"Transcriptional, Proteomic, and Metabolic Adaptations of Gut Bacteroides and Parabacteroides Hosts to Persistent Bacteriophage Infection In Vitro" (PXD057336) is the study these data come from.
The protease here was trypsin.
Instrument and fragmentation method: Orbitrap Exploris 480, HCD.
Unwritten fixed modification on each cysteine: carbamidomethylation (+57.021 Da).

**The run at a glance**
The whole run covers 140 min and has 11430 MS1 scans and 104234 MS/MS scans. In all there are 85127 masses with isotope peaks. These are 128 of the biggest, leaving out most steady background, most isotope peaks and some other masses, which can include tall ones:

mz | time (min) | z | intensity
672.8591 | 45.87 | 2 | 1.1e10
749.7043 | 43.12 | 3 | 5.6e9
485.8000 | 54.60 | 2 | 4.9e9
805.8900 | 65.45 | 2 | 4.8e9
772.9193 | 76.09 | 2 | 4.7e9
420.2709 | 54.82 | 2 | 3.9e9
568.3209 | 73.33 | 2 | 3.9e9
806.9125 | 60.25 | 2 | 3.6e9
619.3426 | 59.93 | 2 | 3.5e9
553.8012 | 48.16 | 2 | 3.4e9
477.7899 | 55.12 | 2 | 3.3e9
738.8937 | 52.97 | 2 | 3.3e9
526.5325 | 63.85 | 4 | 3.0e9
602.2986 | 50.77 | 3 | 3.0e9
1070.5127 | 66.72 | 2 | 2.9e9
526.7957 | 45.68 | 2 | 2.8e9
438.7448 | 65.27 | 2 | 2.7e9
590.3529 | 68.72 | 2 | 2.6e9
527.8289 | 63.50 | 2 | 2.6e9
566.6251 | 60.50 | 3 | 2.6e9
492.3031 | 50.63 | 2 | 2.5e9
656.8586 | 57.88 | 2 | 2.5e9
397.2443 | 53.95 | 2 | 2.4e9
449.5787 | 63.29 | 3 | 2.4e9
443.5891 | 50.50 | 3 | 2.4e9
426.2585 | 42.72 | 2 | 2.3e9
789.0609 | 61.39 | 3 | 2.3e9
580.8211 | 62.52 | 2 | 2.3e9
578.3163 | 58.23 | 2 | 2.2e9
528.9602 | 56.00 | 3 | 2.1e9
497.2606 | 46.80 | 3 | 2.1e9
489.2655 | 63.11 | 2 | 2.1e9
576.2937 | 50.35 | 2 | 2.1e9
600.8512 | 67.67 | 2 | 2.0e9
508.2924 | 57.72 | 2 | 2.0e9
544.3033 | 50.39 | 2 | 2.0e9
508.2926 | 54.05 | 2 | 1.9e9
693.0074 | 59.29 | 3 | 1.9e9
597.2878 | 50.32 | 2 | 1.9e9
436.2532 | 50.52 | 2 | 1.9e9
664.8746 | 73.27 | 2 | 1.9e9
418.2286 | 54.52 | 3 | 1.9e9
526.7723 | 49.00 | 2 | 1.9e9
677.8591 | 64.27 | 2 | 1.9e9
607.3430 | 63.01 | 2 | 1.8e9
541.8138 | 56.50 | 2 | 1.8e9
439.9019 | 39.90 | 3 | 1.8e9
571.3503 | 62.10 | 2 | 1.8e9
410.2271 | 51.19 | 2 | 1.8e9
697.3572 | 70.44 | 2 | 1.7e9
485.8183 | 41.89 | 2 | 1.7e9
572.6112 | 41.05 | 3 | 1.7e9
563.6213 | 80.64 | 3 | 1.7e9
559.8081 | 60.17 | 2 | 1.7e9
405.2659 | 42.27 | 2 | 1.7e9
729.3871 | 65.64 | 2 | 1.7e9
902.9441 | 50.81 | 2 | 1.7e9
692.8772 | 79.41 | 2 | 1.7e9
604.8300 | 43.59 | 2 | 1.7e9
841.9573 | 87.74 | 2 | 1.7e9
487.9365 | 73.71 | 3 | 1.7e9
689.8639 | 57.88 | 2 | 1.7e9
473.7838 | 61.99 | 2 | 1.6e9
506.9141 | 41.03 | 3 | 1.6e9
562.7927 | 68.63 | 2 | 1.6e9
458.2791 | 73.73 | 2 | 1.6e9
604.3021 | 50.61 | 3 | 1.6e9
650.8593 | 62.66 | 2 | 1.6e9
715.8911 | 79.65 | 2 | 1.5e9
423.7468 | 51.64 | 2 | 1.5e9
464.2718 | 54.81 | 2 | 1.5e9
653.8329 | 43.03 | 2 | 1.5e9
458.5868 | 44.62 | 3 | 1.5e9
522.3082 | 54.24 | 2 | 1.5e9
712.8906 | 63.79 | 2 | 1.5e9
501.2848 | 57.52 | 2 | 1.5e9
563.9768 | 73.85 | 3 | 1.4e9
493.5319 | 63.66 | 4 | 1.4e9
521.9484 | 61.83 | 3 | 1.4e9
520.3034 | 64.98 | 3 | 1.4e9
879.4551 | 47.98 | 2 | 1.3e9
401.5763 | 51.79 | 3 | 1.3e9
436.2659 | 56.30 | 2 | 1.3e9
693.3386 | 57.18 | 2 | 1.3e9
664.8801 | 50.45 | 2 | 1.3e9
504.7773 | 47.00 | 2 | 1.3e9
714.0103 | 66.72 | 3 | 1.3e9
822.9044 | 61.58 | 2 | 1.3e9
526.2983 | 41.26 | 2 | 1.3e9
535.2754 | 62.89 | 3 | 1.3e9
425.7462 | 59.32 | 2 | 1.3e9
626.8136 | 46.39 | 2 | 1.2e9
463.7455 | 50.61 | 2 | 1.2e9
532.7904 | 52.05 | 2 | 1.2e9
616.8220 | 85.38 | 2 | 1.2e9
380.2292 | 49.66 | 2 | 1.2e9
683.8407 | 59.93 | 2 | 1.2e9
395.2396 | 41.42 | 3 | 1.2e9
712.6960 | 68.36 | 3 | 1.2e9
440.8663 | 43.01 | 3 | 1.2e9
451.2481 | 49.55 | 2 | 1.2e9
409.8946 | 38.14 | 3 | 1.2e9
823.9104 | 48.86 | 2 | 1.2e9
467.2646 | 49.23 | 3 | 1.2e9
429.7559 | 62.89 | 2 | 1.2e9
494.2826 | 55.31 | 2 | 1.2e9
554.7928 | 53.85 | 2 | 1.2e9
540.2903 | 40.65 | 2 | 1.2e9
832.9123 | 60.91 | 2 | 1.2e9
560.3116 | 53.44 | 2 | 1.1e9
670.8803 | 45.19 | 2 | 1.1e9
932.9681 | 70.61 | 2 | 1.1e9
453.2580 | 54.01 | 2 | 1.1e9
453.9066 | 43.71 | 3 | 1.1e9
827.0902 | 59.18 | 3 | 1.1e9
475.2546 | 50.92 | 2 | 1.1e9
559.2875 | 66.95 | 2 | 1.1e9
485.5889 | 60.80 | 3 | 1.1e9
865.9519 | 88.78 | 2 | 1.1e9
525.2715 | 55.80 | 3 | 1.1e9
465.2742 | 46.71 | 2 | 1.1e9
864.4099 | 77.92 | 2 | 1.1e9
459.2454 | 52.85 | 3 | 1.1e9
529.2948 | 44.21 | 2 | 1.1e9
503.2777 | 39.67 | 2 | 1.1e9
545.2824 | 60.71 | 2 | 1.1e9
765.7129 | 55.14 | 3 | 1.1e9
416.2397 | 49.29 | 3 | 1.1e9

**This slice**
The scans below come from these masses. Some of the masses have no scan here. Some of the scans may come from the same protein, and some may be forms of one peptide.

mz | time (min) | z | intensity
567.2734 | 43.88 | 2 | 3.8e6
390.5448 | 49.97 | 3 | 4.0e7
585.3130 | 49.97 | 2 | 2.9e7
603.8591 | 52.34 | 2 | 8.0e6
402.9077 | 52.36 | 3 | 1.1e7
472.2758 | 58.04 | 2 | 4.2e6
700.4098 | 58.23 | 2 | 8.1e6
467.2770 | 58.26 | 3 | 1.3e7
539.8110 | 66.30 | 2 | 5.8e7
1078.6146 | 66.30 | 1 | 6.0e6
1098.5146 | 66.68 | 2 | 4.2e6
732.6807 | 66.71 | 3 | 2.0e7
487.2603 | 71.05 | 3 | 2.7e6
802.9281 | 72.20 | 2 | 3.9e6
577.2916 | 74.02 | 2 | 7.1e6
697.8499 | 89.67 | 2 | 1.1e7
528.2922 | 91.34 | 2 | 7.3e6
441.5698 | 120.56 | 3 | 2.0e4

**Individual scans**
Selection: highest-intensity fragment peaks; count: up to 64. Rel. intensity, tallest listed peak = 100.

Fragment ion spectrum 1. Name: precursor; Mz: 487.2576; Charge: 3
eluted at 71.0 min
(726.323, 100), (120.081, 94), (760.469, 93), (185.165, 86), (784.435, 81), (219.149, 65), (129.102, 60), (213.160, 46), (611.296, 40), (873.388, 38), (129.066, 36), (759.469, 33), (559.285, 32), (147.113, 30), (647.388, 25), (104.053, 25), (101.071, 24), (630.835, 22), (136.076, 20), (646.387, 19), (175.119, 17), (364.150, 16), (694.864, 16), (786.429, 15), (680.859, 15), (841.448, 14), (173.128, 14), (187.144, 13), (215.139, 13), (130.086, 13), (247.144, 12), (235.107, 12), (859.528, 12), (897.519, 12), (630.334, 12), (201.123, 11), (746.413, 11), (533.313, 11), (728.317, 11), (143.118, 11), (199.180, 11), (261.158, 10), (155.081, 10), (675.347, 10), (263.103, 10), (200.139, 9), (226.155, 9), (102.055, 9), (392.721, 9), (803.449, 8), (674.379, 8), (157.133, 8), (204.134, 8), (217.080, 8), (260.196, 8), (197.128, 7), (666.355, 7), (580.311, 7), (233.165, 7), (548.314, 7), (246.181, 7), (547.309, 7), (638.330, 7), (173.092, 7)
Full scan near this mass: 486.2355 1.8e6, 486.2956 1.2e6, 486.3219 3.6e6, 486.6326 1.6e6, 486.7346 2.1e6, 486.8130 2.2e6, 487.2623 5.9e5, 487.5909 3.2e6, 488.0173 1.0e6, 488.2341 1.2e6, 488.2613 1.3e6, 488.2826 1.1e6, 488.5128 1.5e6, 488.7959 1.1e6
Peptide call: AGATDFIPKPWEK
Posterior probability: 99%
Peak assignments: 120.081 [immonium F]; 784.435 [y6+]; 129.102 [y1-H2O+]; 129.066 [b2+]; 559.285 [y4+]; 147.113 [y1+]; 101.071 [a2+]; 630.835 [y10++]; 364.150 [internal-TDF]; 694.864 [y12++]; 130.086 [y1-NH3+]; 897.519 [y7+]; 102.055 [immonium E]; 392.721 [y6++]; 666.355 [y11++]; 580.311 [y9++]; 638.330 [internal-PKPWE]

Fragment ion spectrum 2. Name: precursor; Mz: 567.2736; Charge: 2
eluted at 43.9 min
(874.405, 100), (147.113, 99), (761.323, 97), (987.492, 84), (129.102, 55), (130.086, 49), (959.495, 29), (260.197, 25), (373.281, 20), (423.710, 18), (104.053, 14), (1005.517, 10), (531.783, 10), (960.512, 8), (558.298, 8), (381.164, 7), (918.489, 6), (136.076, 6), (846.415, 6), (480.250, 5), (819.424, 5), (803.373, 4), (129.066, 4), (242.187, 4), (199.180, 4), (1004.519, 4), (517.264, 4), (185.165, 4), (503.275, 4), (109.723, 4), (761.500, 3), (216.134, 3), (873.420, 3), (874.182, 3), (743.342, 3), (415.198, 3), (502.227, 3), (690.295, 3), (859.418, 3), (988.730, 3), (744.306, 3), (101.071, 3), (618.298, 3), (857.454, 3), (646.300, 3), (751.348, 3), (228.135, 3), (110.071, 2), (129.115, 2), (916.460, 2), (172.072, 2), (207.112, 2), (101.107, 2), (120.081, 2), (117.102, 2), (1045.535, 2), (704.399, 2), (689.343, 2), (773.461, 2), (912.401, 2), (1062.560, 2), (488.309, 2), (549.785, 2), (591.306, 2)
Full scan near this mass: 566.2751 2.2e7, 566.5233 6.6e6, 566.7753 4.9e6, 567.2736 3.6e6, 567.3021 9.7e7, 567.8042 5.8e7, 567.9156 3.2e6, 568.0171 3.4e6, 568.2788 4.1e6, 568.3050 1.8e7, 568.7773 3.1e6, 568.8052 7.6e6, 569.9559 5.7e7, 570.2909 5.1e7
Peptide call: no confident match

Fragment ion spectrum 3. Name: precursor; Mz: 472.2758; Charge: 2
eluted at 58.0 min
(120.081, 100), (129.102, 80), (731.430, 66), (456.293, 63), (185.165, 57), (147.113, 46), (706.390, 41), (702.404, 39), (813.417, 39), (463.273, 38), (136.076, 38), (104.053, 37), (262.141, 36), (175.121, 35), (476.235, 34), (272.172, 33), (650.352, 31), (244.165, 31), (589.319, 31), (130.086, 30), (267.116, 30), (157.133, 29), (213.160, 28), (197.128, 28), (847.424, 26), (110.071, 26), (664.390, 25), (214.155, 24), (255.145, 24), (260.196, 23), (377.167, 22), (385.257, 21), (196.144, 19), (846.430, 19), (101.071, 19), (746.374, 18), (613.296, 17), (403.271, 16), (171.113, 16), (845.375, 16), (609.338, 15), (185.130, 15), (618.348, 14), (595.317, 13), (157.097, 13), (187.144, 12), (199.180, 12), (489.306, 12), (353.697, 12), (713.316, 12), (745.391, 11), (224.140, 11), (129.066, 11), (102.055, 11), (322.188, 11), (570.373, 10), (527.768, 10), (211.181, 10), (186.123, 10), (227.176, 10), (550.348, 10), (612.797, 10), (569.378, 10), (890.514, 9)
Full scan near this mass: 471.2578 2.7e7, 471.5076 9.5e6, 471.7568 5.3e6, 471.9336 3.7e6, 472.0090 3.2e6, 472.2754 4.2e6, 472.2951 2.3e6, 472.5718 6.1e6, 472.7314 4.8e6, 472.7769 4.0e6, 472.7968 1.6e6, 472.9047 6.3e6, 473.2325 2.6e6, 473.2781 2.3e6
Peptide call: QILLVDDK
Posterior probability: 99%
Peak assignments: 129.102 [y1-H2O+]; 147.113 [y1+]; 702.404 [y6+]; 463.273 [prec-H2O++]; 262.141 [y2+]; 476.235 [y4+]; 589.319 [y5+]; 130.086 [y1-NH3+]; 214.155 [a2+]; 377.167 [y3+]; 101.071 [a1+]; 224.140 [b2-H2O+]
Probably mixed in: TTALHAIPSYAIR, charge 3, m/z 471.93; its peaks: 175.121 [y1+]; 595.317 [b6+]; 609.338 [y5+]; 706.390 [y6+]; 890.514 [y8+]

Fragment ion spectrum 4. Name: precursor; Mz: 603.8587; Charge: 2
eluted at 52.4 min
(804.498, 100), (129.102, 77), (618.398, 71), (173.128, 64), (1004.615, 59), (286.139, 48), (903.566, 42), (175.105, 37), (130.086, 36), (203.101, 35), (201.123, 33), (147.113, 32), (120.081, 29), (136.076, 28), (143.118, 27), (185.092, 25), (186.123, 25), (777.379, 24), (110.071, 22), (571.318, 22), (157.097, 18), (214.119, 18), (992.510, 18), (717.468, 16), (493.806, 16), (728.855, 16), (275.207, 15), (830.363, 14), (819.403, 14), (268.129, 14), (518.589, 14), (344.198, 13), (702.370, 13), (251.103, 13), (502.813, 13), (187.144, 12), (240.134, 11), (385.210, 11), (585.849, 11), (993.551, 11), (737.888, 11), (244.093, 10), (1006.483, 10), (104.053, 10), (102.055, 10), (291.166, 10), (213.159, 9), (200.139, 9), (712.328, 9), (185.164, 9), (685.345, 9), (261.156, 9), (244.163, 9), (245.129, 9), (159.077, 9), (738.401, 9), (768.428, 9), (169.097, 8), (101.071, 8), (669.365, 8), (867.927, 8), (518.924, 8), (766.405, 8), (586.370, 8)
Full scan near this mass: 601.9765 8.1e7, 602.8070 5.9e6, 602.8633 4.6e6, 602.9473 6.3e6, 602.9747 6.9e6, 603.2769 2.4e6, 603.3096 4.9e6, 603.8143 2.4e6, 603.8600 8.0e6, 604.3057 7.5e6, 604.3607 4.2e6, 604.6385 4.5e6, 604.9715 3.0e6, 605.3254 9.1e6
Peptide call: TTTVSVPFVKK
Posterior probability: 99%
Peak assignments: 804.498 [y7+]; 129.102 [y1-H2O+]; 618.398 [y5+]; 173.128 [internal-TV-CO]; 1004.615 [y9+]; 286.139 [b3-H2O+]; 903.566 [y8+]; 175.105 [a2+]; 130.086 [y1-NH3+]; 203.101 [b2+]; 201.123 [internal-TV]; 147.113 [y1+]; 120.081 [immonium F]; 185.092 [b2-H2O+]; 717.468 [y6+]; 493.806 [y9-H2O++]; 275.207 [y2+]; 344.198 [internal-VPF]; 502.813 [y9++]; 385.210 [b4-H2O+]; 245.129 [internal-PF]

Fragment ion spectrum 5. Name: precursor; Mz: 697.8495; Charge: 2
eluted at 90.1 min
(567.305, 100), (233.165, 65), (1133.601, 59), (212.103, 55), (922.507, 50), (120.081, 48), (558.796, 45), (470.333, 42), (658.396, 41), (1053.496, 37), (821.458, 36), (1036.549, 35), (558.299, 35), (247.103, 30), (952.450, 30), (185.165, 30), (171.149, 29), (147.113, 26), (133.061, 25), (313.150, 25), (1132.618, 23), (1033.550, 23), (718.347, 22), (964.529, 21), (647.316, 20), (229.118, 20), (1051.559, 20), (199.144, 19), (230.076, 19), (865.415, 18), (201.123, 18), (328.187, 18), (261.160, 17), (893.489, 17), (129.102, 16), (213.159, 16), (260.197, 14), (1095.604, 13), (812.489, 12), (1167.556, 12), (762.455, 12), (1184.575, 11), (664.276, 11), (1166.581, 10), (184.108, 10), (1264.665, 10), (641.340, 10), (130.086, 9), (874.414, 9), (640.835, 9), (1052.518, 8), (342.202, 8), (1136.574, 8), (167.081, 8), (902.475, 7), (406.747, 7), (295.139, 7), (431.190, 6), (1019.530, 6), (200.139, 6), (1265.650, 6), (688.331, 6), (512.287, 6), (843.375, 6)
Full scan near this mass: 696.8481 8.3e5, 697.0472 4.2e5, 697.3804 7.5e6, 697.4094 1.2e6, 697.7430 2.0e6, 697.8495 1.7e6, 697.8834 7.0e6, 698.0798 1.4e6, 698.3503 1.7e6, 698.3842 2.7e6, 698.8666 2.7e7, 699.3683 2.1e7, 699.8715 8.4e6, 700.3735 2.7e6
Peptide call: DIIPAYAENFNK
Posterior probability: 60%
Peak assignments: 120.081 [immonium F]; 1053.496 [y9+]; 147.113 [y1+]; 229.118 [b2+]; 201.123 [a2+]; 129.102 [y1-H2O+]; 1166.581 [y10+]; 130.086 [y1-NH3+]; 342.202 [b3+]
Probably mixed in: LFPNTYGMPLIK, charge 2, m/z 697.38; its peaks: 260.197 [y2+]; 261.160 [b2+]; 470.333 [y4+]; 658.396 [y6+]; 821.458 [y7+]; 922.507 [y8+]; 1036.549 [y9+]; 1133.601 [y10+]

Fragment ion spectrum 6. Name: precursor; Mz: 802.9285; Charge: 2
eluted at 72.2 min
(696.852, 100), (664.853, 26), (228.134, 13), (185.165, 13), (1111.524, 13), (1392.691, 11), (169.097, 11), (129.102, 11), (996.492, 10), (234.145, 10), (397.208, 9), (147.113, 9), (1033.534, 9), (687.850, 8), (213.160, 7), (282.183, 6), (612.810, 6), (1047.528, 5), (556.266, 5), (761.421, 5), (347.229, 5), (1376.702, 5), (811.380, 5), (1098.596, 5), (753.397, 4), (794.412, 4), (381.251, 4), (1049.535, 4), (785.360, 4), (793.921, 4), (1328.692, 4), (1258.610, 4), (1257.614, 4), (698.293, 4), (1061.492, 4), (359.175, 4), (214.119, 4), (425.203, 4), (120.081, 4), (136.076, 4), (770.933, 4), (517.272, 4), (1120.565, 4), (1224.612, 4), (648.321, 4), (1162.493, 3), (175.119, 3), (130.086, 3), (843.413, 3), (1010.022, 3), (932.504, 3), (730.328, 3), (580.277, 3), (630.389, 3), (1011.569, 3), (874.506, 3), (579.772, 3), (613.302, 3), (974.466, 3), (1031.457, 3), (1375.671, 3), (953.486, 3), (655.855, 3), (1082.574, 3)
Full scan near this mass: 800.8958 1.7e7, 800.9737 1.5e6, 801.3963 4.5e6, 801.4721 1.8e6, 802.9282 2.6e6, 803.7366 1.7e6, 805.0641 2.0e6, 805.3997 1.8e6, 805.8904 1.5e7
Peptide call: no peptide assigned

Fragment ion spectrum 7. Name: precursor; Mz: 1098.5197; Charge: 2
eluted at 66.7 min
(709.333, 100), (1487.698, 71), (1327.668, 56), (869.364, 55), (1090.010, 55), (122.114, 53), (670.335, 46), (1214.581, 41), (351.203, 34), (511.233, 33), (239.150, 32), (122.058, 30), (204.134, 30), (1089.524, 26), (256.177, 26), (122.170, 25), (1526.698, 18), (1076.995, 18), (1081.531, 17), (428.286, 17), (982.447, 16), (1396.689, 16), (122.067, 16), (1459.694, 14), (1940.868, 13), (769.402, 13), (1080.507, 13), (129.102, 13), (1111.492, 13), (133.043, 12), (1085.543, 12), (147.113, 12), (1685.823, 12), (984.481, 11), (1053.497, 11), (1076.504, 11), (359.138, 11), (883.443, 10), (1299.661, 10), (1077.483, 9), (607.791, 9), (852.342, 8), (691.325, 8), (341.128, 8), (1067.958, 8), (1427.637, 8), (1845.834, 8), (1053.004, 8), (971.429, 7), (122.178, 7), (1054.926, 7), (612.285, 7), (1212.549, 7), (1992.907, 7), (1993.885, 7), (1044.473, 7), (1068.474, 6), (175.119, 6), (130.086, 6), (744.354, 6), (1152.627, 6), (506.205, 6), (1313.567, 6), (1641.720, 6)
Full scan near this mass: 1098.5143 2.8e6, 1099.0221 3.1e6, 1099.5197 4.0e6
Peptide call: VRPAMDVNTTEICPTCFGK
Posterior probability: 99%
Peak assignments: 709.333 [y6+]; 1487.698 [b13+]; 1327.668 [b12+]; 869.364 [y7+]; 1090.010 [prec-NH3++]; 670.335 [b6+]; 1214.581 [b11+]; 351.203 [y3+]; 511.233 [y4+]; 239.150 [b2-NH3+]; 204.134 [y2+]; 1089.524 [prec-H2O++]; 256.177 [b2+]; 1526.698 [y13+]; 982.447 [y8+]; 1459.694 [a13+]; 1940.868 [y17+]; 769.402 [b7+]; 129.102 [y1-H2O+]; 1111.492 [y9+]; 133.043 [immonium C(cam)]; 1085.543 [b10+]; 147.113 [y1+]; 984.481 [b9+]; 359.138 [internal-CPT]; 883.443 [b8+]; 607.791 [b11++]; 852.342 [y7-NH3+]; 691.325 [y6-H2O+]; 341.128 [internal-CPT-H2O]; 1427.637 [y12+]; 1845.834 [b16+]; 612.285 [y5+]; 1212.549 [y10+]; 1992.907 [b17+]; 130.086 [y1-NH3+]; 744.354 [b13++]; 506.205 [internal-PTCF]; 1641.720 [y14+]

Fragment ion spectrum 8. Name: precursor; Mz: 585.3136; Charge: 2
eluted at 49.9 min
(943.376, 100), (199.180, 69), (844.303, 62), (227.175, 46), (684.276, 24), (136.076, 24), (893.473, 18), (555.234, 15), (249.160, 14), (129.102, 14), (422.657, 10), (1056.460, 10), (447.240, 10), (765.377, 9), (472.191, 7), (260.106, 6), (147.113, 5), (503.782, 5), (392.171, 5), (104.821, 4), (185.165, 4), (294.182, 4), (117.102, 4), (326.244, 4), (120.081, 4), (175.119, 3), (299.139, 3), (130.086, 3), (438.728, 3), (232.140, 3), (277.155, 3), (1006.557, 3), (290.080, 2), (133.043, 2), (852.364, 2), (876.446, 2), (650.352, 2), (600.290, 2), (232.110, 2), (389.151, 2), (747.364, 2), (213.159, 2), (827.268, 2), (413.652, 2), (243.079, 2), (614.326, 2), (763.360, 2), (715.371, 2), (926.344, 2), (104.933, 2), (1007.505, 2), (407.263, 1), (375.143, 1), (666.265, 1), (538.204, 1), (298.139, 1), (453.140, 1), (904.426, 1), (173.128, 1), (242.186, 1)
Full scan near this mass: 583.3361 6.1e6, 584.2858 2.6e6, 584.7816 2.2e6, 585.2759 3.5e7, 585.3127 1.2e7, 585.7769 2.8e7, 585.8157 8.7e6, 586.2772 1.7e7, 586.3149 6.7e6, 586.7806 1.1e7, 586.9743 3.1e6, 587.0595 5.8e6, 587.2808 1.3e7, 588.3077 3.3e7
Peptide call: YLKDNELFK
Posterior probability: 99%
Peak assignments: 136.076 [immonium Y]; 893.473 [y7+]; 249.160 [a2+]; 129.102 [y1-H2O+]; 447.240 [y7++]; 765.377 [y6+]; 147.113 [y1+]; 503.782 [y8++]; 294.182 [y2+]; 120.081 [immonium F]; 130.086 [y1-NH3+]; 438.728 [b7++]; 277.155 [b2+]; 1006.557 [y8+]; 876.446 [b7+]; 650.352 [y5+]; 747.364 [y6-H2O+]; 763.360 [b6+]; 407.263 [y3+]
Probably mixed in: IIVCEYCGR, charge 2, m/z 585.28; its peaks: 175.119 [y1+]; 227.175 [b2+]; 232.140 [y2+]; 326.244 [b3+]; 392.171 [y3+]; 555.234 [y4+]; 684.276 [y5+]; 844.303 [y6+]; 943.376 [y7+]; 1056.460 [y8+]

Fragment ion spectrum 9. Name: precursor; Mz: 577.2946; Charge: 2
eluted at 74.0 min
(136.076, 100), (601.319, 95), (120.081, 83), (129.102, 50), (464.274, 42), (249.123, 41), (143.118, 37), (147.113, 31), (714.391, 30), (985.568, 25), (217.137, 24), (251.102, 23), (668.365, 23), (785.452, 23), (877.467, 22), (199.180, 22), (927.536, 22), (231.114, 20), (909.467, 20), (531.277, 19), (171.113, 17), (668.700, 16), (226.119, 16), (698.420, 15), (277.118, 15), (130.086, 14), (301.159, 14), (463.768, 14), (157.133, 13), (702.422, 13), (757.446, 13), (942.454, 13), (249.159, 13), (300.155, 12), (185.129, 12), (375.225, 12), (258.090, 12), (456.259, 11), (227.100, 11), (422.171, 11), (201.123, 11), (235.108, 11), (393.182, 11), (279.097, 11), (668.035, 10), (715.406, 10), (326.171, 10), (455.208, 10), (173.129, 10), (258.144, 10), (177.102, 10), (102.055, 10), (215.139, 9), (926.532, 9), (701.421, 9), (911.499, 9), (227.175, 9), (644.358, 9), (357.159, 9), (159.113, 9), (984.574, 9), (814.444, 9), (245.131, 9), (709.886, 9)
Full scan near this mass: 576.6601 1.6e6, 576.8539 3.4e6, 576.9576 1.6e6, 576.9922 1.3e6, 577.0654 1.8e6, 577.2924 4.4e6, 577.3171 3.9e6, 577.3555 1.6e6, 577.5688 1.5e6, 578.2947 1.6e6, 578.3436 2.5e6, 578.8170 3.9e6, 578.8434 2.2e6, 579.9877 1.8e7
Peptide call: EFYLPEVEK
Posterior probability: 99%
Peak assignments: 136.076 [immonium Y]; 601.319 [y5+]; 120.081 [immonium F]; 129.102 [y1-H2O+]; 249.123 [a2+]; 147.113 [y1+]; 877.467 [y7+]; 277.118 [b2+]; 130.086 [y1-NH3+]; 375.225 [y3+]; 422.171 [b3-H2O+]; 326.171 [internal-PEV]; 258.144 [y2-H2O+]; 102.055 [a1+]

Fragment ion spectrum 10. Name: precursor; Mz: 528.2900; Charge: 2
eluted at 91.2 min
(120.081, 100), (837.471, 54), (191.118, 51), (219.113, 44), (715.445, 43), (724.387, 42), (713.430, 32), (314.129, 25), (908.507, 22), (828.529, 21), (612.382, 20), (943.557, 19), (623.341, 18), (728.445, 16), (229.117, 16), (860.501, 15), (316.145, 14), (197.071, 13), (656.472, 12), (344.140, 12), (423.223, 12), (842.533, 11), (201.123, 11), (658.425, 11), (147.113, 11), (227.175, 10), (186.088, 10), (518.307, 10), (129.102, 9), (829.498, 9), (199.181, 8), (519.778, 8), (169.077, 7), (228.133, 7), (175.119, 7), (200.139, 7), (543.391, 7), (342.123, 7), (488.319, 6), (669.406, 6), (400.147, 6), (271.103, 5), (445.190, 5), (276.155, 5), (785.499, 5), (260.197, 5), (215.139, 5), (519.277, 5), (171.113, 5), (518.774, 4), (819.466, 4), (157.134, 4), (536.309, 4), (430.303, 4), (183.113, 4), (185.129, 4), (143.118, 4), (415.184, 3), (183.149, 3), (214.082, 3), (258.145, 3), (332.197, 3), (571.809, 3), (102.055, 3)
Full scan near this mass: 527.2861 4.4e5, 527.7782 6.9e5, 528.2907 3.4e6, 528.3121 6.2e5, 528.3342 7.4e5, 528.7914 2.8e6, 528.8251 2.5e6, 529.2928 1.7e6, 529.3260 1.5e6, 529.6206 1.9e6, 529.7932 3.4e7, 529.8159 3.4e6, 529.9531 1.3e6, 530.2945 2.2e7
Peptide call: FALTSLFEK
Posterior probability: 99%
Peak assignments: 120.081 [immonium F]; 837.471 [y7+]; 191.118 [a2+]; 219.113 [b2+]; 724.387 [y6+]; 908.507 [y8+]; 623.341 [y5+]; 423.223 [y3+]; 201.123 [internal-SL]; 147.113 [y1+]; 129.102 [y1-H2O+]; 519.778 [prec-NH3++]; 276.155 [y2+]; 215.139 [internal-LT]; 819.466 [y7-H2O+]; 157.134 [internal-AL-CO]; 536.309 [y4+]; 183.113 [internal-SL-H2O]; 185.129 [internal-AL]; 258.145 [y2-H2O+]; 332.197 [b3+]; 102.055 [immonium E]

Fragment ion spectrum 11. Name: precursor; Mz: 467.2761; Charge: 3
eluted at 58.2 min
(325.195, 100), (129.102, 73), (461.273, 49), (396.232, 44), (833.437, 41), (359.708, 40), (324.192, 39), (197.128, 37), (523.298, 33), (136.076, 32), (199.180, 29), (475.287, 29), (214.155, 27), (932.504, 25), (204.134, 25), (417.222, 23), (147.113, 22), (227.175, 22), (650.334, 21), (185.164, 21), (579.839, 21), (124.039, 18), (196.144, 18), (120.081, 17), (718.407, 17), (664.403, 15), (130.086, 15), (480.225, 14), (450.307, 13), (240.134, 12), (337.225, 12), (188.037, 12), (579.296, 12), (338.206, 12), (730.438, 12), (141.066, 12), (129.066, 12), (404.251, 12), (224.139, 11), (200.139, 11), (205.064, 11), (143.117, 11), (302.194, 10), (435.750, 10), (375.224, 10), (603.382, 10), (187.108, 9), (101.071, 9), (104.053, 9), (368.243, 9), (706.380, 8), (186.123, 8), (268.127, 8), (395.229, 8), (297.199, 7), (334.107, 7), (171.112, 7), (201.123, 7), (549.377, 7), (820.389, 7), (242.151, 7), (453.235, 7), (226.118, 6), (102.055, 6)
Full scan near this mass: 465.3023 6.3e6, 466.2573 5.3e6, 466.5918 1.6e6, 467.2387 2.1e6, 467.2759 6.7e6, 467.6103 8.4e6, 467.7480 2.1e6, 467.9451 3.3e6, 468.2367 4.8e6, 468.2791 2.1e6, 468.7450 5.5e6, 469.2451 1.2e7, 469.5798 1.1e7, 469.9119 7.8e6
Compared with scan 3, the neutral mass is about 456.27 Da heavier. Recurring here: that scan's y1+. Moved by the same mass: scan 3's y2+ to 718.407 (y7+ here), y3+ to 833.437 (y8+ here), y4+ to 932.504 (y9+ here).
Peptide call: QILLVDDKASIGK
Posterior probability: 99%
Peak assignments: 129.102 [y1-H2O+]; 461.273 [prec-H2O+++]; 833.437 [y8+]; 359.708 [y7++]; 523.298 [y10++]; 199.180 [internal-IL-CO]; 475.287 [y5+]; 214.155 [a2+]; 932.504 [y9+]; 204.134 [y2+]; 417.222 [y8++]; 147.113 [y1+]; 227.175 [internal-IL]; 579.839 [y11++]; 718.407 [y7+]; 664.403 [b6-H2O+]; 130.086 [y1-NH3+]; 450.307 [b4-H2O+]; 337.225 [b3-H2O+]; 338.206 [b3-NH3+]; 404.251 [y4+]; 224.139 [b2-H2O+]; 200.139 [internal-KA]; 143.117 [internal-IG-CO]; 302.194 [y6++]; 603.382 [y6+]; 187.108 [y2-NH3+]; 101.071 [a1+]; 186.123 [y2-H2O+]; 171.112 [internal-IG]; 201.123 [internal-SI]; 549.377 [b5-H2O+]; 242.151 [b2+]

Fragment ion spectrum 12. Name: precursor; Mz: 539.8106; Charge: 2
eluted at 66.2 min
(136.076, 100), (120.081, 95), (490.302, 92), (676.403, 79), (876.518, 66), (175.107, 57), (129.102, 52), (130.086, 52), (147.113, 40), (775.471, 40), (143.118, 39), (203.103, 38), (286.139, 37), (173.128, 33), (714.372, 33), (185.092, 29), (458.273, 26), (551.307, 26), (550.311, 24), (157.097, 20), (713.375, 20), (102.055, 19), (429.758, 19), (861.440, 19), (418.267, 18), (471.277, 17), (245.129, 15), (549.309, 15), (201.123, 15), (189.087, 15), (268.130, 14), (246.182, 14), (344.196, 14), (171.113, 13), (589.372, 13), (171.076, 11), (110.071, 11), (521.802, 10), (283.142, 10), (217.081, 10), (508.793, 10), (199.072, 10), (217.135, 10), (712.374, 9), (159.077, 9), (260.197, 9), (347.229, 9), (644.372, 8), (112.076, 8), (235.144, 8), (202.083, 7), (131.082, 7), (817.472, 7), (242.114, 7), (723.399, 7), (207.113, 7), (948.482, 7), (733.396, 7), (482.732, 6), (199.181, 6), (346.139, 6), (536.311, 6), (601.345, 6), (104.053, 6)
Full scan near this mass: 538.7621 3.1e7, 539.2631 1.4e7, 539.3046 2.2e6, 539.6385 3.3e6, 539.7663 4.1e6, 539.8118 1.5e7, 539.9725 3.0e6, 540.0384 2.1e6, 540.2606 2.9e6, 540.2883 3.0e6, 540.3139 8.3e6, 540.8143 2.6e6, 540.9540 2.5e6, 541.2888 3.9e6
Relative to scan 4, the neutral mass is about 128.10 Da lighter. The peaks in common include scan 4's b2+ and y1+. Shifted by that mass: that scan's y5+ to 490.302 (y4+ here), y6+ to 589.372 (y5+ here), y7+ to 676.403 (y6+ here), y8+ to 775.471 (y7+ here), y9+ to 876.518 (y8+ here).
Peptide call: TTTVSVPFVK
Posterior probability: 99%
Peak assignments: 120.081 [immonium F]; 490.302 [y4+]; 676.403 [y6+]; 876.518 [y8+]; 175.107 [a2+]; 129.102 [y1-H2O+]; 130.086 [y1-NH3+]; 147.113 [y1+]; 775.471 [y7+]; 203.103 [b2+]; 286.139 [b3-H2O+]; 173.128 [internal-TV-CO]; 185.092 [b2-H2O+]; 429.758 [y8-H2O++]; 245.129 [internal-PF]; 201.123 [internal-TV]; 246.182 [y2+]; 344.196 [internal-VPF]; 589.372 [y5+]; 217.135 [internal-PF-CO]
Probably mixed in: ESFYMASLK, charge 2, m/z 538.26; its peaks: 217.081 [b2+]; 260.197 [y2+]; 347.229 [y3+]; 418.267 [y4+]; 549.309 [y5+]; 712.374 [y6+]

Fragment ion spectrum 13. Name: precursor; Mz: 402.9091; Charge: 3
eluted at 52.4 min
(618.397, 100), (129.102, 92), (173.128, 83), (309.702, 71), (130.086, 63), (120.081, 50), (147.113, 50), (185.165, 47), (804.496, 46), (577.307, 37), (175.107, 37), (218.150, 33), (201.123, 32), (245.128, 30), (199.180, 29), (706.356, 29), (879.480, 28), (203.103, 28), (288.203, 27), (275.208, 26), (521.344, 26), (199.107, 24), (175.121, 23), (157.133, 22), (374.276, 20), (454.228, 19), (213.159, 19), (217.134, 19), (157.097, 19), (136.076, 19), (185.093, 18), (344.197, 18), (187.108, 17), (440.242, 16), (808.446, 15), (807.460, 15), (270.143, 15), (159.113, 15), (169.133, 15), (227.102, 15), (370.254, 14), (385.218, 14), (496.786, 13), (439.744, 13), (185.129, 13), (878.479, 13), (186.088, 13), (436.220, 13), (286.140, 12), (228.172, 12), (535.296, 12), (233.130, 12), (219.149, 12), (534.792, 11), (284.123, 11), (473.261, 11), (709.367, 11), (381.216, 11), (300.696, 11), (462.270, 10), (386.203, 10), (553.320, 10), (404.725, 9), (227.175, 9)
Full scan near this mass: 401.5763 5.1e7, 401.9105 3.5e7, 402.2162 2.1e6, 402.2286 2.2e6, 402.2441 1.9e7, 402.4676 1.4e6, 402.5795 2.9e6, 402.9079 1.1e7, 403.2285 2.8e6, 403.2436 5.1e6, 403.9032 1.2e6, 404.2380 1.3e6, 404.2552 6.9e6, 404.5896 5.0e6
The same neutral mass as scan 4, in a different charge state and at about the same time. Shared peaks include that scan's b2+, y1+, y2+, y5+ and y7+.
Peptide call: TTTVSVPFVKK
Posterior probability: 99%
Peak assignments: 618.397 [y5+]; 129.102 [y1-H2O+]; 309.702 [y5++]; 130.086 [y1-NH3+]; 120.081 [immonium F]; 147.113 [y1+]; 804.496 [y7+]; 175.107 [a2+]; 203.103 [b2+]; 275.208 [y2+]; 521.344 [y4+]; 374.276 [y3+]; 185.093 [b2-H2O+]; 344.197 [internal-VPF]; 286.140 [b3-H2O+]

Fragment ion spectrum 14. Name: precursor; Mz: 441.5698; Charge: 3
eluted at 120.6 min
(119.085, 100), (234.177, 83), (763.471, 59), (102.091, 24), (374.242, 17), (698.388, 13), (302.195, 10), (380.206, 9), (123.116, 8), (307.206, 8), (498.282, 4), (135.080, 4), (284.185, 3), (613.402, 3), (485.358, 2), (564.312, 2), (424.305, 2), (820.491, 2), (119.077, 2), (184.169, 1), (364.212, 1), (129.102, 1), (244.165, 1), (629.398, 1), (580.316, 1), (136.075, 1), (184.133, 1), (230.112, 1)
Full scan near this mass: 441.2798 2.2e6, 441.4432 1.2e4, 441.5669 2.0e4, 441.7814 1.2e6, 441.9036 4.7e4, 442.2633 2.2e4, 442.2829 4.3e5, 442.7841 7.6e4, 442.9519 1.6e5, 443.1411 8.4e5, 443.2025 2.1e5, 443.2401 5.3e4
Peptide call: unknown

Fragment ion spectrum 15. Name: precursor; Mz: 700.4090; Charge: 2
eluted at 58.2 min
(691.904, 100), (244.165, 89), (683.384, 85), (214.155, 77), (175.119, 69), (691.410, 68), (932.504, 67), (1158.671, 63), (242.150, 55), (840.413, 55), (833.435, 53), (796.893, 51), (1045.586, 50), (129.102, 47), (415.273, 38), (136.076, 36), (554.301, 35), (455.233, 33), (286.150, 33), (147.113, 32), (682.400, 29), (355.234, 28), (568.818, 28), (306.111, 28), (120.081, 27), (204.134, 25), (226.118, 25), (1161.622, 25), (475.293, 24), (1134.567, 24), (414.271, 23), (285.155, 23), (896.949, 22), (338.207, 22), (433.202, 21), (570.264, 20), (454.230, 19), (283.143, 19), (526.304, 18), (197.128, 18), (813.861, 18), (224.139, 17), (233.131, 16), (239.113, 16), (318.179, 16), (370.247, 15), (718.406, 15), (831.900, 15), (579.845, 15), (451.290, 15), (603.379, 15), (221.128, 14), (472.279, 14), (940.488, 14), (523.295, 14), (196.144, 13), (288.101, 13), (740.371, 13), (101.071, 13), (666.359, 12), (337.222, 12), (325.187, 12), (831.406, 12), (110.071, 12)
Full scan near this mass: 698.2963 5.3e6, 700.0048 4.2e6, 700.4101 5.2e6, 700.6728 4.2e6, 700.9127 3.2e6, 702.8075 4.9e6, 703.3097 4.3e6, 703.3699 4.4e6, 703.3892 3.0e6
Same neutral mass as scan 11, in a different charge state and at about the same time. Shared peaks include that scan's y1+, y2+, y6+, y7+, y8+, y9+, y10++ and y11++.
Peptide call: QILLVDDKASIGK
Posterior probability: 99%
Peak assignments: 691.904 [prec-NH3++]; 214.155 [a2+]; 691.410 [prec-H2O++]; 932.504 [y9+]; 1158.671 [y11+]; 242.150 [b2+]; 833.435 [y8+]; 1045.586 [y10+]; 129.102 [y1-H2O+]; 147.113 [y1+]; 355.234 [b3+]; 204.134 [y2+]; 338.207 [b3-NH3+]; 224.139 [b2-H2O+]; 718.406 [y7+]; 579.845 [y11++]; 451.290 [b4-NH3+]; 603.379 [y6+]; 523.295 [y10++]; 101.071 [a1+]; 337.222 [b3-H2O+]

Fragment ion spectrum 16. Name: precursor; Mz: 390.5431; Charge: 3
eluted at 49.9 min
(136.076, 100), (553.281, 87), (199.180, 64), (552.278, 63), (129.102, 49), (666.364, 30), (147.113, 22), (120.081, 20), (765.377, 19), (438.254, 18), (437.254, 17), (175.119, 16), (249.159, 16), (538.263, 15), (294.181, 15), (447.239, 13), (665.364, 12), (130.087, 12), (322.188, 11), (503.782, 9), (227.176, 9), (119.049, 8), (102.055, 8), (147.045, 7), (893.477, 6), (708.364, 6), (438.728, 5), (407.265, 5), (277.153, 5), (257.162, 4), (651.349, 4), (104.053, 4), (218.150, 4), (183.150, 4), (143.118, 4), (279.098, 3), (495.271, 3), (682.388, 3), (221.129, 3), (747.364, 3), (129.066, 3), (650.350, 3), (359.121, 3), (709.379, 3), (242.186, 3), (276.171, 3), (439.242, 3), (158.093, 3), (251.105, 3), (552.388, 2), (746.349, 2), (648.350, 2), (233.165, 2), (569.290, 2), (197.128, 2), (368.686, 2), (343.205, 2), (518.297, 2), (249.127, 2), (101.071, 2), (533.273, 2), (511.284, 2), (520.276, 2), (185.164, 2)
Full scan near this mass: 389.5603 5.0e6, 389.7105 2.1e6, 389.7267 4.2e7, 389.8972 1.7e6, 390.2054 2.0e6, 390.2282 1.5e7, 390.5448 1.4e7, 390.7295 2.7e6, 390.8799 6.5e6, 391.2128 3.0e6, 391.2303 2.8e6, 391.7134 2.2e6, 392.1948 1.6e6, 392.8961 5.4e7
The same neutral mass as scan 8, at another charge and at about the same time. The peaks in common include scan 8's y1+, y2+, y3+, y5+, y6+, y7+, y7++ and y8++.
Peptide call: YLKDNELFK
Posterior probability: 99%
Peak assignments: 136.076 [immonium Y]; 129.102 [y1-H2O+]; 147.113 [y1+]; 120.081 [immonium F]; 765.377 [y6+]; 249.159 [a2+]; 294.181 [y2+]; 447.239 [y7++]; 130.087 [y1-NH3+]; 503.782 [y8++]; 102.055 [immonium E]; 893.477 [y7+]; 438.728 [b7++]; 407.265 [y3+]; 277.153 [b2+]; 495.271 [y8-NH3++]; 747.364 [y6-H2O+]; 650.350 [y5+]; 359.121 [internal-DNE]; 276.171 [y2-H2O+]; 518.297 [y4-H2O+]; 520.276 [b4+]

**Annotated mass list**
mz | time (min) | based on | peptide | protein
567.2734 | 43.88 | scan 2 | unassigned | -
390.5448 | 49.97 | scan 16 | YLKDNELFK | Response regulator (A0A412Y2G4)
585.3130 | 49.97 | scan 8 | YLKDNELFK | Response regulator (A0A412Y2G4)
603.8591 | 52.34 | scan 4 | TTTVSVPFVKK | Outer membrane protein beta-barrel domain-containing protein (A0A6N2SRB2)
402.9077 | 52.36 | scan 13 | TTTVSVPFVKK | Outer membrane protein beta-barrel domain-containing protein (A0A6N2SRB2)
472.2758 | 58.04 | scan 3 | QILLVDDK | Response regulator (A0A412Y2G4)
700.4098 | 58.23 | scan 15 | QILLVDDKASIGK | Response regulator (A0A412Y2G4)
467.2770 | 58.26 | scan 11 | QILLVDDKASIGK | Response regulator (A0A412Y2G4)
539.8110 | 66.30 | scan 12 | TTTVSVPFVK | Outer membrane protein beta-barrel domain-containing protein (A0A6N2SRB2)
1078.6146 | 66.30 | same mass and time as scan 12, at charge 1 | TTTVSVPFVK | Outer membrane protein beta-barrel domain-containing protein (A0A6N2SRB2)
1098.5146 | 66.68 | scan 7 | VRPAMDVNTTEICPTCFGK | Ribonuclease E/G (A0A139LSF9)
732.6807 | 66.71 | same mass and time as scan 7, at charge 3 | VRPAMDVNTTEICPTCFGK | Ribonuclease E/G (A0A139LSF9)
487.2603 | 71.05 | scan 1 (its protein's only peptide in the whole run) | AGATDFIPKPWEK | Transcriptional regulatory protein ZraR (A0A6N2XMH8) (rests on one peptide)
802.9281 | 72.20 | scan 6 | unassigned | -
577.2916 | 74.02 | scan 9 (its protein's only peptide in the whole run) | EFYLPEVEK | DUF4286 family protein (A0A139L0I5) (rests on one peptide)
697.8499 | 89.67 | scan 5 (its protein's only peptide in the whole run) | DIIPAYAENFNK (uncertain) | Clindamycin resistance transfer factor BtgB (A0A415MTP4), if the peptide is right (rests on one peptide)
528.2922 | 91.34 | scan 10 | FALTSLFEK | Outer membrane protein beta-barrel domain-containing protein (A0A6N2SRB2)
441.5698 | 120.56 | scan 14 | unassigned | -

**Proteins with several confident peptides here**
- Scans 3, 8, 11, 15 and 16: 3 peptides of Response regulator (DWW10_15950, A0A412Y2G4, Bacteroides intestinalis). These scans cover residues 4-16 and 67-75 of its 120 residues.
- Scans 4, 10, 12 and 13: 3 peptides of Outer membrane protein beta-barrel domain-containing protein (BILFYP9_01214, A0A6N2SRB2, Bacteroides intestinalis). These scans cover residues 77-87 and 266-274 of its 291 residues.